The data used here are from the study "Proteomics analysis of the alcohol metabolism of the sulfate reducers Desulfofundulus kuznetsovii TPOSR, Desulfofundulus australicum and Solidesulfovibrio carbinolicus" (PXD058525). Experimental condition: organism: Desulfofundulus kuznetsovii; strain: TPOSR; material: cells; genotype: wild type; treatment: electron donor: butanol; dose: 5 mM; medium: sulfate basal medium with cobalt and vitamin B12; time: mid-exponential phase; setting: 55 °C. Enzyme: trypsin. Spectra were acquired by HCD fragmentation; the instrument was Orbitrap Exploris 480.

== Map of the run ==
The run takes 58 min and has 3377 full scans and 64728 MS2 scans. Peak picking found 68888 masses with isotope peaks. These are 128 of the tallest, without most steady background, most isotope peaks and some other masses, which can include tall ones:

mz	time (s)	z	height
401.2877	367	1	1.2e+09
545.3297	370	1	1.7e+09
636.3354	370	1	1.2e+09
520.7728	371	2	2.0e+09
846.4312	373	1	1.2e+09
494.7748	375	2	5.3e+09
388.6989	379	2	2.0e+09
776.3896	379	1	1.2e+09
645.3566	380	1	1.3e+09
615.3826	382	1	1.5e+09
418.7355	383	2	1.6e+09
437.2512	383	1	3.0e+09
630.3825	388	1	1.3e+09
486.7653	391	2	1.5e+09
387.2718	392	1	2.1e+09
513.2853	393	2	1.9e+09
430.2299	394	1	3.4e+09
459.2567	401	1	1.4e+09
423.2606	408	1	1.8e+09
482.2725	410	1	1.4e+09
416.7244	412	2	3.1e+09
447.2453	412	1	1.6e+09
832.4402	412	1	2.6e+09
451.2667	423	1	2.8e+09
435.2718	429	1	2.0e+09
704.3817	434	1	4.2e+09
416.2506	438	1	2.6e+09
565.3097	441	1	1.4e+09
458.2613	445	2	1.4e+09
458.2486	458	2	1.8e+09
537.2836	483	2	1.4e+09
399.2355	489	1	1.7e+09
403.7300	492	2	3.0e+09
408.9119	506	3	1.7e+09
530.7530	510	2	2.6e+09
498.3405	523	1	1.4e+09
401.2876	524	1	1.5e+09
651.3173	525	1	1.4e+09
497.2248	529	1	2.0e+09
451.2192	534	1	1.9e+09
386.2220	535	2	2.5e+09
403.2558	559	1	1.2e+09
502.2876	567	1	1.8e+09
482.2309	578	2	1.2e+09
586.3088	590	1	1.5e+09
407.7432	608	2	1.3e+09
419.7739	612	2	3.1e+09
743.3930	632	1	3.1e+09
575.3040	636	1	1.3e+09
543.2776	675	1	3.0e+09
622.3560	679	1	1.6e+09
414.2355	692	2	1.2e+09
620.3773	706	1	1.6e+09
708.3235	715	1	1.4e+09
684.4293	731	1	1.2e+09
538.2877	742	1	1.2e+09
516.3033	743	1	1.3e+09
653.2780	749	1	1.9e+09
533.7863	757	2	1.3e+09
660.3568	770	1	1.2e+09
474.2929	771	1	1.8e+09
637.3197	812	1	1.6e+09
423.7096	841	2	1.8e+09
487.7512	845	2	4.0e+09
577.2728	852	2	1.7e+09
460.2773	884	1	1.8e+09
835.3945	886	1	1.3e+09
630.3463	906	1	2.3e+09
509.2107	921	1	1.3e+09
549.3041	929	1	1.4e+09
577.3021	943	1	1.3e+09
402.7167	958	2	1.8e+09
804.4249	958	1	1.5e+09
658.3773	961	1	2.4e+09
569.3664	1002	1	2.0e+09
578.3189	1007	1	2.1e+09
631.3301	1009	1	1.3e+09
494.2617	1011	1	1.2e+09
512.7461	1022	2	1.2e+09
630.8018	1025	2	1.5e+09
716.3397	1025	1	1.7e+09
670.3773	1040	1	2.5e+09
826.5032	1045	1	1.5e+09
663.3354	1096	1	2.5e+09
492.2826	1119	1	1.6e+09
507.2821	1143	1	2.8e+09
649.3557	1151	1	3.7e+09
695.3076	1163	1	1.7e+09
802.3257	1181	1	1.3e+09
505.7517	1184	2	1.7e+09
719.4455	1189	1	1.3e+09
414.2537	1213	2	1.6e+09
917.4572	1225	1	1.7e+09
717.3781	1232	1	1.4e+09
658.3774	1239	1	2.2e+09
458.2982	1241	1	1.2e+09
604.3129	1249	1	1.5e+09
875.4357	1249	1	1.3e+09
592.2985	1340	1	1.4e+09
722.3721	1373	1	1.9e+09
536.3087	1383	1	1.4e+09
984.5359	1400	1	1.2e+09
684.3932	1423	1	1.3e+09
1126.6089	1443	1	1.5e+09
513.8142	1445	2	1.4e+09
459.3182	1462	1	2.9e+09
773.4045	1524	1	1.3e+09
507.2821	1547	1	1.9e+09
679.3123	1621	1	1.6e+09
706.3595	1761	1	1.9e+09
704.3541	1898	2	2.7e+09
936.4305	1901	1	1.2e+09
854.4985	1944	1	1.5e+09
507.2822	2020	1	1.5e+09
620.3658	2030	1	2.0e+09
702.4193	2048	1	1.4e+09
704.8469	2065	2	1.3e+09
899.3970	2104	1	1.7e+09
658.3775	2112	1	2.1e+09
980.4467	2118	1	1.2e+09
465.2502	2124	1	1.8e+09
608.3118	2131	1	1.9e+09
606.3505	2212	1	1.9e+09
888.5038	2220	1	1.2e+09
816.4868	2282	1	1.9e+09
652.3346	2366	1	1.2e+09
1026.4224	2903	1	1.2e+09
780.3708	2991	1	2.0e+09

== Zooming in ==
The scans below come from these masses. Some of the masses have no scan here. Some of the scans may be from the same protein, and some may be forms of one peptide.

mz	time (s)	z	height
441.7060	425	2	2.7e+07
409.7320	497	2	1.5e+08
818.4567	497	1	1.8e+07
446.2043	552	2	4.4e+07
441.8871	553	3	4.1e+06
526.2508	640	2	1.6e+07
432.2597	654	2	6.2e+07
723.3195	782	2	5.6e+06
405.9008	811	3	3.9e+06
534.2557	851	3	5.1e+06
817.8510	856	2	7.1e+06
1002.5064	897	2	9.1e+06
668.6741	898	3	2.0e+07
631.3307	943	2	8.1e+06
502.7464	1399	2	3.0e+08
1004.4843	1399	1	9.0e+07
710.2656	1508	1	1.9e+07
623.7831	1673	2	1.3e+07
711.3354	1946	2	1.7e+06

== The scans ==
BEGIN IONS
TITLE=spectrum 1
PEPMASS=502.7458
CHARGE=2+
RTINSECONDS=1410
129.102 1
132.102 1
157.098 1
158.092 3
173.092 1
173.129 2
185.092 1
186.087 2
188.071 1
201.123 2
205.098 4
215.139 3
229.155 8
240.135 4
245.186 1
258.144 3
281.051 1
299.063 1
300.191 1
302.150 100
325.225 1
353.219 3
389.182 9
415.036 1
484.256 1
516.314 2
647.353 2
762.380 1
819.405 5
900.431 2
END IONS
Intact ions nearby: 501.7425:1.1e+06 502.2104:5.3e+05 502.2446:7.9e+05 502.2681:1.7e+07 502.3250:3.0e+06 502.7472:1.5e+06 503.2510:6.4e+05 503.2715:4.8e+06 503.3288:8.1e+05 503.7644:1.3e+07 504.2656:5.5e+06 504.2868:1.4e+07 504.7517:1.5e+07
Fragment annotation: 132.102 = y1 +L, 516.314 = y4 +IDR, 647.353 = y5 +M, 762.380 = y6 +D, 819.405 = y7 +G, 186.087 = b2 +NA, 158.092 = a2
Call: NAGDMIDRL [strong]

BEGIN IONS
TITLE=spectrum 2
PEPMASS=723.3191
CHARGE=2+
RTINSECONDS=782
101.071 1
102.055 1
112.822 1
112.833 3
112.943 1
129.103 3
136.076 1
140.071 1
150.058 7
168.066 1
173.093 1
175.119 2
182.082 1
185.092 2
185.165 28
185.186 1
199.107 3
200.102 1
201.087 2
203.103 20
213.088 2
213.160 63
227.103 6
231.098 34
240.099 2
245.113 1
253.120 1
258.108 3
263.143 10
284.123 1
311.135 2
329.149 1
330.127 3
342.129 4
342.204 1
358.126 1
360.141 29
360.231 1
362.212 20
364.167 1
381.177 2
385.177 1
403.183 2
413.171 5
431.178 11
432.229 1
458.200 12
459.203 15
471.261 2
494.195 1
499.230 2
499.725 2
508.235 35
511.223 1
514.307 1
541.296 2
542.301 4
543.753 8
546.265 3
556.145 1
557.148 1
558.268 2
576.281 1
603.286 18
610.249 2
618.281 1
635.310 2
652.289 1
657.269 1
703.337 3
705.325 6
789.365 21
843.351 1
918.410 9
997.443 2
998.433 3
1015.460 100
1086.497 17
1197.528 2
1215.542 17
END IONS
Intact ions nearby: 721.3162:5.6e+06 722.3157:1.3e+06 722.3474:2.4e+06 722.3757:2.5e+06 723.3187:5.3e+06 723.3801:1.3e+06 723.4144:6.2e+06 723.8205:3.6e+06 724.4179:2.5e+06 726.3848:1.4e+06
Fragment annotation: 175.119 = y1 +R, 546.265 = y4 +NQE, 603.286 = y5 +G, 789.365 = y6 +W, 918.410 = y7 +E, 1015.460 = y8 +P, 508.235 = y8^2+, 1086.497 = y9 +A, 543.753 = y9^2+, 1215.542 = y10 +E, 231.098 = b2 +TE, 360.141 = b3 +E, 431.178 = b4 +A, 657.269 = b6 +PE, 843.351 = b7 +W, 997.443 = y8-H2O, 998.433 = y8-NH3, 499.230 = y8-H2O^2+, 499.725 = y8-NH3^2+, 1197.528 = y10-H2O, 213.088 = b2-H2O, 342.129 = b3-H2O, 413.171 = b4-H2O, 203.103 = a2, 403.183 = a4, 173.093 = int. EA-CO, 199.107 = int. PE-CO, 201.087 = int. EA, 227.103 = int. PE, 240.099 = int. QE-H2O, 258.108 = int. QE, 330.127 = int. EEA, 101.071 = immonium Q, 102.055 = immonium E
Call: TEEAPEWGNQER [very strong]

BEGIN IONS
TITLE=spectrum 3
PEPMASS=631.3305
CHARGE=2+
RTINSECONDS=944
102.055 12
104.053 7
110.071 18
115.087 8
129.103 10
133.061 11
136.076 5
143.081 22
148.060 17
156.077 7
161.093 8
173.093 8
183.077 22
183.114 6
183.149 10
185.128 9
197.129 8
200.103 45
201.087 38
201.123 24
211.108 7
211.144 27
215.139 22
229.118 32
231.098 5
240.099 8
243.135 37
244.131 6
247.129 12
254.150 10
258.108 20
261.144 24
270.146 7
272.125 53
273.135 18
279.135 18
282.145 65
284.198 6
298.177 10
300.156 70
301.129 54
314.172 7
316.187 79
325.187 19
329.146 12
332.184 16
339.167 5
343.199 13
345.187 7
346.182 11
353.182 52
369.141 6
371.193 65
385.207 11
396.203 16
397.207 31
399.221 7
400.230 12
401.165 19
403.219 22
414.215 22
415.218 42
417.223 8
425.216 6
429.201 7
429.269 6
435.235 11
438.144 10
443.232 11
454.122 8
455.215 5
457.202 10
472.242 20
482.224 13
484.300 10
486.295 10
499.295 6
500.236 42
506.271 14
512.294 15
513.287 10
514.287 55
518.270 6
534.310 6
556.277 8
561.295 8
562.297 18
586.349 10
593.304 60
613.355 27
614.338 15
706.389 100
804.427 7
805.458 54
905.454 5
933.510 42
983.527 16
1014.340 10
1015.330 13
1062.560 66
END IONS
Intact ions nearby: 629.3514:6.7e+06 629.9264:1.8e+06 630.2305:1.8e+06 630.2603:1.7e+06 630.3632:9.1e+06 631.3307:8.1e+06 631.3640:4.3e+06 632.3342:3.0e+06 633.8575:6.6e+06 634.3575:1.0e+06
Fragment annotation: 279.135 = y2 +PY, 435.235 = y3 +R, 506.271 = y4 +A, 593.304 = y5 +S, 706.389 = y6 +L, 805.458 = y7 +V, 933.510 = y8 +Q, 1062.560 = y9 +E, 200.103 = b2 +AQ, 329.146 = b3 +E, 457.202 = b4 +Q, 556.277 = b5 +V, 983.527 = b9, 417.223 = y3-H2O, 345.187 = y6-NH3^2+, 183.077 = b2-NH3, 102.055 = immonium E, 136.076 = immonium Y
Call: AQEQVLSARPY [very strong]

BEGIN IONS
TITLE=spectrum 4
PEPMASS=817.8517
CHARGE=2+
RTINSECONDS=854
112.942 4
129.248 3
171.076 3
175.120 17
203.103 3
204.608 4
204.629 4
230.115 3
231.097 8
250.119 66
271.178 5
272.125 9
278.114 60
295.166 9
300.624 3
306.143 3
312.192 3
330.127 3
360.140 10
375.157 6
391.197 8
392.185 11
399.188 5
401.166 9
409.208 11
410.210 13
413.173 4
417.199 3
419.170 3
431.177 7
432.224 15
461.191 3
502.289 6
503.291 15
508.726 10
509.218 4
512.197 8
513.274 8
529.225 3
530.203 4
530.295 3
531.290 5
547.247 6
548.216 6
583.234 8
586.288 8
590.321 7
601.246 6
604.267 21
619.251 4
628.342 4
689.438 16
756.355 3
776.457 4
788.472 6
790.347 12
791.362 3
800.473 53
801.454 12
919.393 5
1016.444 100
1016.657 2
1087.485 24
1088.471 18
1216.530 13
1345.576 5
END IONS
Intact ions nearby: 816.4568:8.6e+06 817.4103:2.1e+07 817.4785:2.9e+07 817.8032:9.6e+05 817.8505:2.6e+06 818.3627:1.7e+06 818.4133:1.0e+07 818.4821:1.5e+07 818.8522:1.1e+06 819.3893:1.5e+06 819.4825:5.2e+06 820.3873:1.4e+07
Fragment annotation: 175.120 = y1 +R, 432.224 = y3 +QE, 547.247 = y4 +N(+0.98), 604.267 = y5 +G, 790.347 = y6 +W, 919.393 = y7 +E, 1016.444 = y8 +P, 508.726 = y8^2+, 1087.485 = y9 +A, 1216.530 = y10 +E, 1345.576 = y11 +E, 419.170 = b4, 548.216 = b5 +E, 619.251 = b6 +A, 1088.471 = b10, 171.076 = b2-H2O, 272.125 = b3-H2O, 401.166 = b4-H2O, 530.203 = b5-H2O, 601.246 = b6-H2O, 330.127 = int. EEA, 360.140 = int. TEE, 431.177 = int. TEEA, 461.191 = int. TTEE
Call: STTEEAPEWGN(+0.98)QER [very strong]

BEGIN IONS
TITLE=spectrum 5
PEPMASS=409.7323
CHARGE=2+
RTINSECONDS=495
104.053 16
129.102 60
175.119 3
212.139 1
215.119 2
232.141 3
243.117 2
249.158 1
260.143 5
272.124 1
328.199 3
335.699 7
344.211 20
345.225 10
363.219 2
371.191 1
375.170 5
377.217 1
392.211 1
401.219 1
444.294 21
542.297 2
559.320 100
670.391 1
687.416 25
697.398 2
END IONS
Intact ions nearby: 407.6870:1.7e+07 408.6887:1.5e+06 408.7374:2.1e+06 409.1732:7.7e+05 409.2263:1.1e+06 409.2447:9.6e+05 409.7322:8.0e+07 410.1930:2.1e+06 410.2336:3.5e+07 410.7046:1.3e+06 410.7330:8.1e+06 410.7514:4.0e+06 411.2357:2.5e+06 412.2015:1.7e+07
Fragment annotation: 175.119 = y1 +R, 232.141 = y2 +G, 345.225 = y3 +L, 444.294 = y4 +V, 559.320 = y5 +D, 687.416 = y6 +K, 344.211 = y6^2+, 260.143 = b2 +MK, 375.170 = b3 +D, 328.199 = y3-NH3, 542.297 = y5-NH3, 670.391 = y6-NH3, 335.699 = y6-NH3^2+, 243.117 = b2-NH3, 401.219 = prec-NH3^2+, 104.053 = immonium M
Call: MKDVLGR [very strong]

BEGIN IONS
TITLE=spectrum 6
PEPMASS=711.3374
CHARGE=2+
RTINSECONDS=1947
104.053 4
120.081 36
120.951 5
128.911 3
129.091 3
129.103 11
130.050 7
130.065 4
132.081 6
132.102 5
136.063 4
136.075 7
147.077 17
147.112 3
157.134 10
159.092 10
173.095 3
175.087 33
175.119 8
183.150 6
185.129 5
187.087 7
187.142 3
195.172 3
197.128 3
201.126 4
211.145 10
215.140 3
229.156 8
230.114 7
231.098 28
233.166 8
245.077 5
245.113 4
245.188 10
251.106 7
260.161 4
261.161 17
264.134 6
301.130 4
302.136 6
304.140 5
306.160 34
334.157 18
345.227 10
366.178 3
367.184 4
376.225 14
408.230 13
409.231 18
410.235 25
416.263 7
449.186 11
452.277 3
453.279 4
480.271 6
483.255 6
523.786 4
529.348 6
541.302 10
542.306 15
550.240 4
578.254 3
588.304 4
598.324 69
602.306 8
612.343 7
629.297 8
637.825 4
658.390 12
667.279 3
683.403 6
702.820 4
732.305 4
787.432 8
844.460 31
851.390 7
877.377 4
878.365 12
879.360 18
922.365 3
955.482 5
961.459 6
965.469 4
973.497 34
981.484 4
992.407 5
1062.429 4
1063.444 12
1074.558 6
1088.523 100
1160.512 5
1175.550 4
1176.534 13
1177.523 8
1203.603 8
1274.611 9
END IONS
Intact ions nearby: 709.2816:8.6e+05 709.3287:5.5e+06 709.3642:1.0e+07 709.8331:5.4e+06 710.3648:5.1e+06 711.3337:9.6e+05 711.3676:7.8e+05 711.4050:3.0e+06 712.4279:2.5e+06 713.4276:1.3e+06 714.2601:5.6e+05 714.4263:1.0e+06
Fragment annotation: 175.119 = y1 +R, 345.227 = y3 +GL, 416.263 = y4 +A, 529.348 = y5 +L, 658.390 = y6 +E, 787.432 = y7 +E, 844.460 = y8 +G, 973.497 = y9 +E, 1088.523 = y10 +D, 1274.611 = y11 +W, 334.157 = b2 +FW, 449.186 = b3 +D, 955.482 = y9-H2O, 629.297 = y11-NH3^2+, 306.160 = a2, 702.820 = prec-NH3^2+, 120.081 = immonium F, 159.092 = immonium W
Call: FWDEGEELAGLR [very strong]

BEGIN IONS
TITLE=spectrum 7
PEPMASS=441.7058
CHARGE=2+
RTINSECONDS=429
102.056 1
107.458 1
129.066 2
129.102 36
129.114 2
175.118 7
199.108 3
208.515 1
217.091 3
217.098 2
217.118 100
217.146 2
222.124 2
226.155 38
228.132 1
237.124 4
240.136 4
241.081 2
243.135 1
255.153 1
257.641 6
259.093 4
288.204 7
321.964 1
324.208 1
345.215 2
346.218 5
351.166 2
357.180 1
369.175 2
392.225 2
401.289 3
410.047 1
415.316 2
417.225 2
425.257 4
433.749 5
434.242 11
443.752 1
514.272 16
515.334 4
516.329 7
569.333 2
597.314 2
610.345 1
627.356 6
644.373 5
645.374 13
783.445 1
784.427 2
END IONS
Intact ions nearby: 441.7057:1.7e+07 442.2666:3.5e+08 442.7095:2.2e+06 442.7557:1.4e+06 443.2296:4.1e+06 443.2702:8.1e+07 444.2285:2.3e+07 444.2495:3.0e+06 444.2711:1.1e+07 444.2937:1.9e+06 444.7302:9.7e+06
Fragment annotation: nothing assigned
Call: no confident match

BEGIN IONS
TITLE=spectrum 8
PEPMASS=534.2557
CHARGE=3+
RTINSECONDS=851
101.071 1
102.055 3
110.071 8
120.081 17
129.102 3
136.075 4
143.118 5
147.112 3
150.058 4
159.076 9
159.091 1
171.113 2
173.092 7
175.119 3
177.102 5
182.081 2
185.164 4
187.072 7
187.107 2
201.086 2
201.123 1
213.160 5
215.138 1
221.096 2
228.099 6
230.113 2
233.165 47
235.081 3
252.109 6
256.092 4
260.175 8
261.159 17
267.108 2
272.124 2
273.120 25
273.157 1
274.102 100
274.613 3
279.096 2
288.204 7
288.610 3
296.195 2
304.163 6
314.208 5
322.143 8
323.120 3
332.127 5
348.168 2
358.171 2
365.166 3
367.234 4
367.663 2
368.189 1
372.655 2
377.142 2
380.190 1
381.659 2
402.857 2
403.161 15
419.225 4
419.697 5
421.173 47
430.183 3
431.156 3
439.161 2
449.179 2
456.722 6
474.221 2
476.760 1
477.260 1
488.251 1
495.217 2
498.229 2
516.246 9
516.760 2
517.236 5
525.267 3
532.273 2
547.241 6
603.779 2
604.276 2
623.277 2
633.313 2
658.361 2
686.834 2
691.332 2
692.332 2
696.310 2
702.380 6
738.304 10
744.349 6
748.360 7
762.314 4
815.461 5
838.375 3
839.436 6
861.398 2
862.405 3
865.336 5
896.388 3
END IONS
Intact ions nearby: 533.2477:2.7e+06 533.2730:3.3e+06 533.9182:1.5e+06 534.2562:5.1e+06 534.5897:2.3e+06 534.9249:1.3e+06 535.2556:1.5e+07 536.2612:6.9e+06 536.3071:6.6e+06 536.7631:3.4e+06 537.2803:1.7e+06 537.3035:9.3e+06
Fragment annotation: 182.081 = y1 +Y, 839.436 = y7, 439.161 = b4, 288.610 = b5^2+ +H, 332.127 = b6^2+ +S, 762.314 = b7 +V, 381.659 = b7^2+, 430.183 = b8^2+ +P, 547.241 = b10^2+ +PH, 603.779 = b11^2+ +L, 279.096 = y2-NH3, 323.120 = b6-H2O^2+, 372.655 = b7-H2O^2+, 102.055 = immonium E, 110.071 = immonium H, 136.075 = immonium Y, 604.276 = b11^2+ isotope
Call: HGEDHSVPPHLVNY [weak]

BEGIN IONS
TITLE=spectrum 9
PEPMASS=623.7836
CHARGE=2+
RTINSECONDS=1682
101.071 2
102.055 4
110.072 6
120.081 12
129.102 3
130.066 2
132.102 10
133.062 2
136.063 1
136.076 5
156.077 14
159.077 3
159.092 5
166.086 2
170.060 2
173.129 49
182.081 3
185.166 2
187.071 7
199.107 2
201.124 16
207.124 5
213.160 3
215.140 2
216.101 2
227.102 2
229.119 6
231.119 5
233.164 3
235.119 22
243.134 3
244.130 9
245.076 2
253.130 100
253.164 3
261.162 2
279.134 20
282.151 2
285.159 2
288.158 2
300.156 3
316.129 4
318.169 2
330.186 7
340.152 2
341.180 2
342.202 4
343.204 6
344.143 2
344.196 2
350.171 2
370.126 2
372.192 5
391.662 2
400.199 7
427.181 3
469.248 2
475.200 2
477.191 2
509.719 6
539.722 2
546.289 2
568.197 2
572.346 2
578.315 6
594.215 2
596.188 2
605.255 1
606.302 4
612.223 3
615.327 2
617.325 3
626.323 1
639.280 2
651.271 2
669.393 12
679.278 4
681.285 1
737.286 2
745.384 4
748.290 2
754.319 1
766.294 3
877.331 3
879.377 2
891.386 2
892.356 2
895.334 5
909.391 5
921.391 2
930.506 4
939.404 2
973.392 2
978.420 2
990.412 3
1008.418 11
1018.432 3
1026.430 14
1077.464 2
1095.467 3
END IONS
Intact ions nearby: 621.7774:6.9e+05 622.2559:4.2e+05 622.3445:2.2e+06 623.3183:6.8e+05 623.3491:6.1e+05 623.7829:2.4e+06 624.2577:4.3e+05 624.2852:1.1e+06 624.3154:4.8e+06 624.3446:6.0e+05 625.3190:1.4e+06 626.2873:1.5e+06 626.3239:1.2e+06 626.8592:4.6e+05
Fragment annotation: nothing assigned
Call: none found

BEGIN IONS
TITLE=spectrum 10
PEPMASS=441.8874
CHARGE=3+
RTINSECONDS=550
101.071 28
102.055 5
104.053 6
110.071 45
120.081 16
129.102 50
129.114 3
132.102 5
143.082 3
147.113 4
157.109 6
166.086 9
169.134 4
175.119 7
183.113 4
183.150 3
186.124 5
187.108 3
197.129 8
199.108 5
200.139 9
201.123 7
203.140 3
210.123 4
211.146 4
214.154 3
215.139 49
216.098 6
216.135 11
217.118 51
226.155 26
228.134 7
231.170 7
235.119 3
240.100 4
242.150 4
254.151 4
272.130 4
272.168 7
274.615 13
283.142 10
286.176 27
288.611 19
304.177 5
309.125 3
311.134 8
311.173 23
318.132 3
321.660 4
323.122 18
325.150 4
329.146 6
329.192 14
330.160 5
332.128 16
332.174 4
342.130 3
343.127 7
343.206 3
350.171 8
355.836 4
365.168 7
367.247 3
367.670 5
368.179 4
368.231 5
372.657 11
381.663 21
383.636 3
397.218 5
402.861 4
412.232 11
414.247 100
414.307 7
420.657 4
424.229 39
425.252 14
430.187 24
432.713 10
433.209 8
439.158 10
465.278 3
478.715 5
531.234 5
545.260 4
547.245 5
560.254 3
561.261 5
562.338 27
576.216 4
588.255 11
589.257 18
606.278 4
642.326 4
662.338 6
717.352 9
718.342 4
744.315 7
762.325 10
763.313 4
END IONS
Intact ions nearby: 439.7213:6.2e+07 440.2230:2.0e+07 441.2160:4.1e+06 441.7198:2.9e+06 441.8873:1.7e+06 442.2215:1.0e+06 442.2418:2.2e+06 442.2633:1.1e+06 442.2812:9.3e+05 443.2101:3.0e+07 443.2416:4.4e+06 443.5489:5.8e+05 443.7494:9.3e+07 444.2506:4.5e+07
Fragment annotation: 231.170 = y2 +LV, 368.231 = y3 +H, 465.278 = y4 +P, 562.338 = y5 +P, 439.158 = b4, 576.216 = b5 +H, 288.611 = b5^2+, 332.128 = b6^2+ +S, 762.325 = b7 +V, 381.663 = b7^2+, 430.187 = b8^2+ +P, 478.715 = b9^2+ +P, 547.245 = b10^2+ +H, 323.122 = b6-H2O^2+, 744.315 = b7-H2O, 372.657 = b7-H2O^2+, 332.174 = int. PPH, 102.055 = immonium E, 110.071 = immonium H
Call: HGEDHSVPPHLV [very strong]

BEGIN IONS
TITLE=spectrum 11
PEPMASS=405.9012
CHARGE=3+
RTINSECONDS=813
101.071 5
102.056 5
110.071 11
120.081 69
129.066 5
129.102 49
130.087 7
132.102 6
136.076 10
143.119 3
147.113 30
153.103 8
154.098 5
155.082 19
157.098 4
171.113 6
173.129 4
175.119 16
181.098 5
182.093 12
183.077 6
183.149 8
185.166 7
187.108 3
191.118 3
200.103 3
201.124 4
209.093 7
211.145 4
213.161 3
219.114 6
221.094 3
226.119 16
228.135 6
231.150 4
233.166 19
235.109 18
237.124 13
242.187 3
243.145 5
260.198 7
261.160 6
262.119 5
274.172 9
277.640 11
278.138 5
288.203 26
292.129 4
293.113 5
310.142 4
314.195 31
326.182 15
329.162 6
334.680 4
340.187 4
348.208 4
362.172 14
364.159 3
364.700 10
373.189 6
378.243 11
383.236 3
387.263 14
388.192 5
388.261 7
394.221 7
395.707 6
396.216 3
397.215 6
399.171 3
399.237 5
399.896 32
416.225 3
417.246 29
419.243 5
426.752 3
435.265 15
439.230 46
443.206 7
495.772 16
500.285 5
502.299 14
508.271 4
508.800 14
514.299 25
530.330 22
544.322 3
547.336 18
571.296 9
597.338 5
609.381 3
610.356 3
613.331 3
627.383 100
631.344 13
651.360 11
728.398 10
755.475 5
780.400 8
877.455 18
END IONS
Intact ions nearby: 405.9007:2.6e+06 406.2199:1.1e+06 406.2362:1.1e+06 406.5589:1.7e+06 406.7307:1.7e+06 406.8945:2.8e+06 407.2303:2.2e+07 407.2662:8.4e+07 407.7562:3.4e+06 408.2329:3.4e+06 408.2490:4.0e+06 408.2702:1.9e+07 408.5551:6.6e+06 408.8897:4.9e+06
Fragment annotation: nothing assigned
Call: no reliable match

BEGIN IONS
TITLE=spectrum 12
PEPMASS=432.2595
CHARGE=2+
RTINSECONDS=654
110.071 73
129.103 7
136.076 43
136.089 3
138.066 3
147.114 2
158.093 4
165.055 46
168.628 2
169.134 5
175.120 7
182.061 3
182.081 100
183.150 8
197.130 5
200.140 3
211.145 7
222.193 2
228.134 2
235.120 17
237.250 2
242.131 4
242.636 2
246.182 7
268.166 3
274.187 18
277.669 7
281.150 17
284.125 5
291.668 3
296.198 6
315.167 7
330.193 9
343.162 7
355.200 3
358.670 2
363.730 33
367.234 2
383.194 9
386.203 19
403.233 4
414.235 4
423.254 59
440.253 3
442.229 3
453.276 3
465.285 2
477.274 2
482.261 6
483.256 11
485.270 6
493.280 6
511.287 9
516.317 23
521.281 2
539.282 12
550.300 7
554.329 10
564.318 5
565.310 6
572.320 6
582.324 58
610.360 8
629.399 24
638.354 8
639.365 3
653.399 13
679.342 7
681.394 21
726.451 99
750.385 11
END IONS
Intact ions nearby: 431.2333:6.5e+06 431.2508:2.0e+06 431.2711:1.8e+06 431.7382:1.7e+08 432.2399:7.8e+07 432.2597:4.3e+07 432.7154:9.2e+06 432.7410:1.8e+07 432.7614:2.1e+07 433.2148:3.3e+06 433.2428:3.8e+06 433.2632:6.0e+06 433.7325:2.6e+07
Fragment annotation: 175.120 = y1 +R, 274.187 = y2 +V, 403.233 = y3 +E, 516.317 = y4 +L, 629.399 = y5 +L, 726.451 = y6 +P, 363.730 = y6^2+, 235.120 = b2 +HP, 158.093 = y1-NH3, 386.203 = y3-NH3, 330.193 = b3-H2O, 572.320 = b5-H2O, 423.254 = prec-H2O^2+, 183.150 = int. PL-CO, 211.145 = int. PL, 110.071 = immonium H
Call: HPLLEVR [very strong]

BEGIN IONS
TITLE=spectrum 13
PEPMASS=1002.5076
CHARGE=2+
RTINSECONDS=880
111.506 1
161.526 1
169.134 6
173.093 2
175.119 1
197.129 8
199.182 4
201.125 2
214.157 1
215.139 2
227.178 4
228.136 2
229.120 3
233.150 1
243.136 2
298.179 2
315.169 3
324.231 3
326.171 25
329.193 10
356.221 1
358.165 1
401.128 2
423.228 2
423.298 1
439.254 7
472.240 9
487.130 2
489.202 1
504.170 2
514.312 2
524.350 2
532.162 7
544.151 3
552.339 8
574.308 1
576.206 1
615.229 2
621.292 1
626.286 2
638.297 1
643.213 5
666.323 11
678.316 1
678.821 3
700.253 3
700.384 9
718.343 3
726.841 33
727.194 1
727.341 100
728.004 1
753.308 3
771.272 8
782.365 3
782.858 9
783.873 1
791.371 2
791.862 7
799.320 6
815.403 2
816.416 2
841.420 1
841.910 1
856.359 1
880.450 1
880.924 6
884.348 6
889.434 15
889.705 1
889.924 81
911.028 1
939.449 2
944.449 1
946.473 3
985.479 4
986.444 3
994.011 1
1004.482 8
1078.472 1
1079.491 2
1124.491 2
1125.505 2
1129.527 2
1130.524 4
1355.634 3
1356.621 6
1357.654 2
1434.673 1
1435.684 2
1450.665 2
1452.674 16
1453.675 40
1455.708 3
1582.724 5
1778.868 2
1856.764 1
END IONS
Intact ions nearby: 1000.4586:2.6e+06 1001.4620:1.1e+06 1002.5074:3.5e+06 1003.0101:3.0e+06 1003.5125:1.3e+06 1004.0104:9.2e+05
Fragment annotation: 175.119 = y1 +R, 329.193 = y3 +PG, 514.312 = y5 +GK, 700.384 = y7 +GE, 815.403 = y8 +N(+0.98), 944.449 = y9 +E, 1129.527 = y11 +GQ, 1355.634 = y13 +PE, 678.316 = y13^2+, 1452.674 = y14 +P, 726.841 = y14^2+, 791.371 = y15^2+ +E, 889.434 = y17^2+ +PV, 227.178 = b2 +LL, 324.231 = b3 +P, 423.298 = b4 +V, 552.339 = b5 +E, 1434.673 = y14-H2O, 782.365 = y15-H2O^2+, 782.858 = y15-NH3^2+, 880.924 = y17-NH3^2+, 199.182 = a2, 524.350 = a5, 994.011 = prec-NH3^2+, 315.169 = int. EGK, 326.171 = int. PVE, 423.228 = int. PVEP, 439.254 = int. LPVE
Call: LLPVEPPEGQEN(+0.98)GEGKPGR [very strong]

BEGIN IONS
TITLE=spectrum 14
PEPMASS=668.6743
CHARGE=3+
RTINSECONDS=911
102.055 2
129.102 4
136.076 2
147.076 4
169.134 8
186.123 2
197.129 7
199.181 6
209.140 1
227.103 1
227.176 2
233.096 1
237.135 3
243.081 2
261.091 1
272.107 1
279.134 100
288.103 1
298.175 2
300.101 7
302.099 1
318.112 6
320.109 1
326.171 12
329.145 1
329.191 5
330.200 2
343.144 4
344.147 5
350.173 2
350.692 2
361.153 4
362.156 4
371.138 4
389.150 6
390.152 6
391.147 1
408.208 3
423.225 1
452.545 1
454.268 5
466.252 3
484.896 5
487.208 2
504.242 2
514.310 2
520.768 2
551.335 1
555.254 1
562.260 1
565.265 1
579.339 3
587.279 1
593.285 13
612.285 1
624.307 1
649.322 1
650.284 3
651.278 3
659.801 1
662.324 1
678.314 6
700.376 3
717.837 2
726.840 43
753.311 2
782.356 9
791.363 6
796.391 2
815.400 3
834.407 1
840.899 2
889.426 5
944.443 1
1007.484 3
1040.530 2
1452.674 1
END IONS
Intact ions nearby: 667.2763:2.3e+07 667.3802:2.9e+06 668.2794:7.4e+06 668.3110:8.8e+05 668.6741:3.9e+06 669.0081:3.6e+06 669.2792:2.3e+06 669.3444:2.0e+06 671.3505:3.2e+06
Same neutral mass as scan 13, at another charge. Recurring here: that scan's y7, y8, y9, y13^2+, y14, y14^2+, y15^2+ and y17^2+.
Fragment annotation: 329.191 = y3 +PGR, 514.310 = y5 +GK, 700.376 = y7 +GE, 350.692 = y7^2+, 815.400 = y8 +N(+0.98), 408.208 = y8^2+, 944.443 = y9 +E, 565.265 = y11^2+ +GQ, 678.314 = y13^2+ +PE, 1452.674 = y14 +P, 726.840 = y14^2+, 791.363 = y15^2+ +E, 840.899 = y16^2+ +V, 889.426 = y17^2+ +P, 593.285 = y17^3+, 227.176 = b2 +LL, 717.837 = y14-H2O^2+, 782.356 = y15-H2O^2+, 199.181 = a2, 302.099 = int. EN(+0.98)G, 326.171 = int. PVE, 423.225 = int. PVEP, 649.322 = int. PVEPPE, 102.055 = immonium E
Call: LLPVEPPEGQEN(+0.98)GEGKPGR [very strong]

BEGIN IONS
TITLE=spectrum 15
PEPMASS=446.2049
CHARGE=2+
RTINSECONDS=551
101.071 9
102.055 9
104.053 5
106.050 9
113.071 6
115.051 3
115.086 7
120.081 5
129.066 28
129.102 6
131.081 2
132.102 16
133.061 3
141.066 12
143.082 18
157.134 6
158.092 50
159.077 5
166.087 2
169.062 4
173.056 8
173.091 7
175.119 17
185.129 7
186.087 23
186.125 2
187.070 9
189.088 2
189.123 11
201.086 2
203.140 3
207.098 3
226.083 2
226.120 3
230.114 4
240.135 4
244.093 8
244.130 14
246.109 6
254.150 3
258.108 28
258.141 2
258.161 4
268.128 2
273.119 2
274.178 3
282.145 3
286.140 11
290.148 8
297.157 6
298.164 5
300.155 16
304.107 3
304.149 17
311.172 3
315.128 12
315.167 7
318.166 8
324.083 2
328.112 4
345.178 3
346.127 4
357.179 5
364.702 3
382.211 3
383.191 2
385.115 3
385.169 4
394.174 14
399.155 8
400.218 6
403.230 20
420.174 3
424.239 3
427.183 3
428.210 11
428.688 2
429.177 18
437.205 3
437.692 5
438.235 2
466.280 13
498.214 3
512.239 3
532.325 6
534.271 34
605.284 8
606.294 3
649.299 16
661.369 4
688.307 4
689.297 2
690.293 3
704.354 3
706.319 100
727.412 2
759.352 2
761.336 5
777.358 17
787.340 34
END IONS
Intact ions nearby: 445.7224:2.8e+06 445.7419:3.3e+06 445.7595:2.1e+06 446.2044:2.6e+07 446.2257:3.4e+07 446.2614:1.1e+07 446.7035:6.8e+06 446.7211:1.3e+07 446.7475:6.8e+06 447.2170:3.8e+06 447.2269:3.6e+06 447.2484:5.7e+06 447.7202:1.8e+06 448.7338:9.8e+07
Against scan 1, this peptide measures about 113.08 Da lighter. Recurring here: that scan's b2. Moved by the same mass: scan 1's y4 to 403.230 (y3 here), y5 to 534.271 (y4 here), y6 to 649.299 (y5 here), y7 to 706.319 (y6 here).
Fragment annotation: 175.119 = y1 +R, 290.148 = y2 +D, 403.230 = y3 +I, 534.271 = y4 +M, 649.299 = y5 +D, 706.319 = y6 +G, 777.358 = y7 +A, 186.087 = b2 +NA, 273.119 = y2-NH3, 688.307 = y6-H2O, 689.297 = y6-NH3, 759.352 = y7-H2O, 169.062 = b2-NH3, 226.083 = b3-NH3, 158.092 = a2, 437.692 = prec-NH3^2+, 244.093 = int. AGD, 104.053 = immonium M
Call: NAGDMIDR [very strong]

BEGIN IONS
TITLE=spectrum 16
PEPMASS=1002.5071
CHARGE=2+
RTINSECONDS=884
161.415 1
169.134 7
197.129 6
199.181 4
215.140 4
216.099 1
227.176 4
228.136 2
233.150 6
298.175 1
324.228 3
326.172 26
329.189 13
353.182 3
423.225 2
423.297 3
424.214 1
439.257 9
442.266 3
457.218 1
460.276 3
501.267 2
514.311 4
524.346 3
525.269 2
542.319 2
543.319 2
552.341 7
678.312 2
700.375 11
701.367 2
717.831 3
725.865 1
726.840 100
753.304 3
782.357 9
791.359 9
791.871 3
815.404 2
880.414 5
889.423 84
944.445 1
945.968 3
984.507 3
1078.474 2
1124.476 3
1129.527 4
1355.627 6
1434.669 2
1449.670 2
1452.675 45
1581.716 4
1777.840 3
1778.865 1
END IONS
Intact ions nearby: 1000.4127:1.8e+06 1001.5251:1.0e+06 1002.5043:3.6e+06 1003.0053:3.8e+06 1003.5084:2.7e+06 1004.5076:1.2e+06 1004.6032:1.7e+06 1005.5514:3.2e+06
The same precursor as scan 13 and at about the same time. Shared peaks include scan 13's y9, y11, y13, y13^2+, y14, y14^2+, y15^2+ and y17^2+.
Fragment annotation: 514.311 = y5, 700.375 = y7 +GE, 815.404 = y8 +N(+0.98), 944.445 = y9 +E, 1129.527 = y11 +GQ, 1355.627 = y13 +PE, 678.312 = y13^2+, 1452.675 = y14 +P, 726.840 = y14^2+, 1581.716 = y15 +E, 791.359 = y15^2+, 1777.840 = y17 +PV, 889.423 = y17^2+, 945.968 = y18^2+ +L, 227.176 = b2 +LL, 324.228 = b3 +P, 423.297 = b4 +V, 552.341 = b5 +E, 1434.669 = y14-H2O, 717.831 = y14-H2O^2+, 782.357 = y15-H2O^2+, 880.414 = y17-H2O^2+, 199.181 = a2, 524.346 = a5, 169.134 = int. PV-CO, 197.129 = int. PV, 326.172 = int. PVE, 423.225 = int. PVEP, 439.257 = int. LPVE
Call: LLPVEPPEGQEN(+0.98)GEGKPGR [very strong]

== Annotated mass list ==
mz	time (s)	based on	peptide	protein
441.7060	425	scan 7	no label	-
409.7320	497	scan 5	MKDVLGR	atpG
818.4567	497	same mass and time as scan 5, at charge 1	MKDVLGR	atpG
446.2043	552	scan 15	NAGDMIDR	atpG
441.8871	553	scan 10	HGEDHSVPPHLV	Probable 6-oxopurine nucleoside phosphorylase (A0A1M6EJX7)
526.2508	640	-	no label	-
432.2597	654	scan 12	HPLLEVR	atpG
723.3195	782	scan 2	TEEAPEWGNQER	CO-methylating acetyl-CoA synthase corrinoid iron-sulfur protein small subunit /acetyl-CoA decarbonylase/synthase delta subunit (A0A1M6DMW6)
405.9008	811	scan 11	no label	-
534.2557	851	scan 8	HGEDHSVPPHLVNY (uncertain)	Probable 6-oxopurine nucleoside phosphorylase (A0A1M6EJX7), if the peptide is right
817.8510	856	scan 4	STTEEAPEWGN(+0.98)QER	CO-methylating acetyl-CoA synthase corrinoid iron-sulfur protein small subunit /acetyl-CoA decarbonylase/synthase delta subunit (A0A1M6DMW6)
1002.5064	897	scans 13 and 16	LLPVEPPEGQEN(+0.98)GEGKPGR	atpG
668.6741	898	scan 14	LLPVEPPEGQEN(+0.98)GEGKPGR	atpG
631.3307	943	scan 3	AQEQVLSARPY	atpG
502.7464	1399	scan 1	NAGDMIDRL	atpG
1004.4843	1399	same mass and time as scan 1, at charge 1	NAGDMIDRL	atpG
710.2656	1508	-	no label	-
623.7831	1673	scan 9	no label	-
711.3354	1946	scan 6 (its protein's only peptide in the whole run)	FWDEGEELAGLR	Uncharacterized conserved protein, contains Zn finger domain (A0A1M6IPR3) (rests on one peptide)

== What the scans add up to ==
- Scans 1, 3, 5, 12, 13, 14, 15 and 16: 6 peptides of ATP synthase gamma chain (atpG, A0A1M6HNZ6, Desulfofundulus thermosubterraneus). These scans cover residues 35-45, 49-55, 65-71, 185-203 and 253-261 of its 288 residues.
- Scans 2 and 4: 2 peptides of CO-methylating acetyl-CoA synthase corrinoid iron-sulfur protein small subunit /acetyl-CoA decarbonylase/synthase delta subunit (SAMN02745219_00977, A0A1M6DMW6, Desulfofundulus thermosubterraneus). These scans cover residues 258-271 of its 316 residues.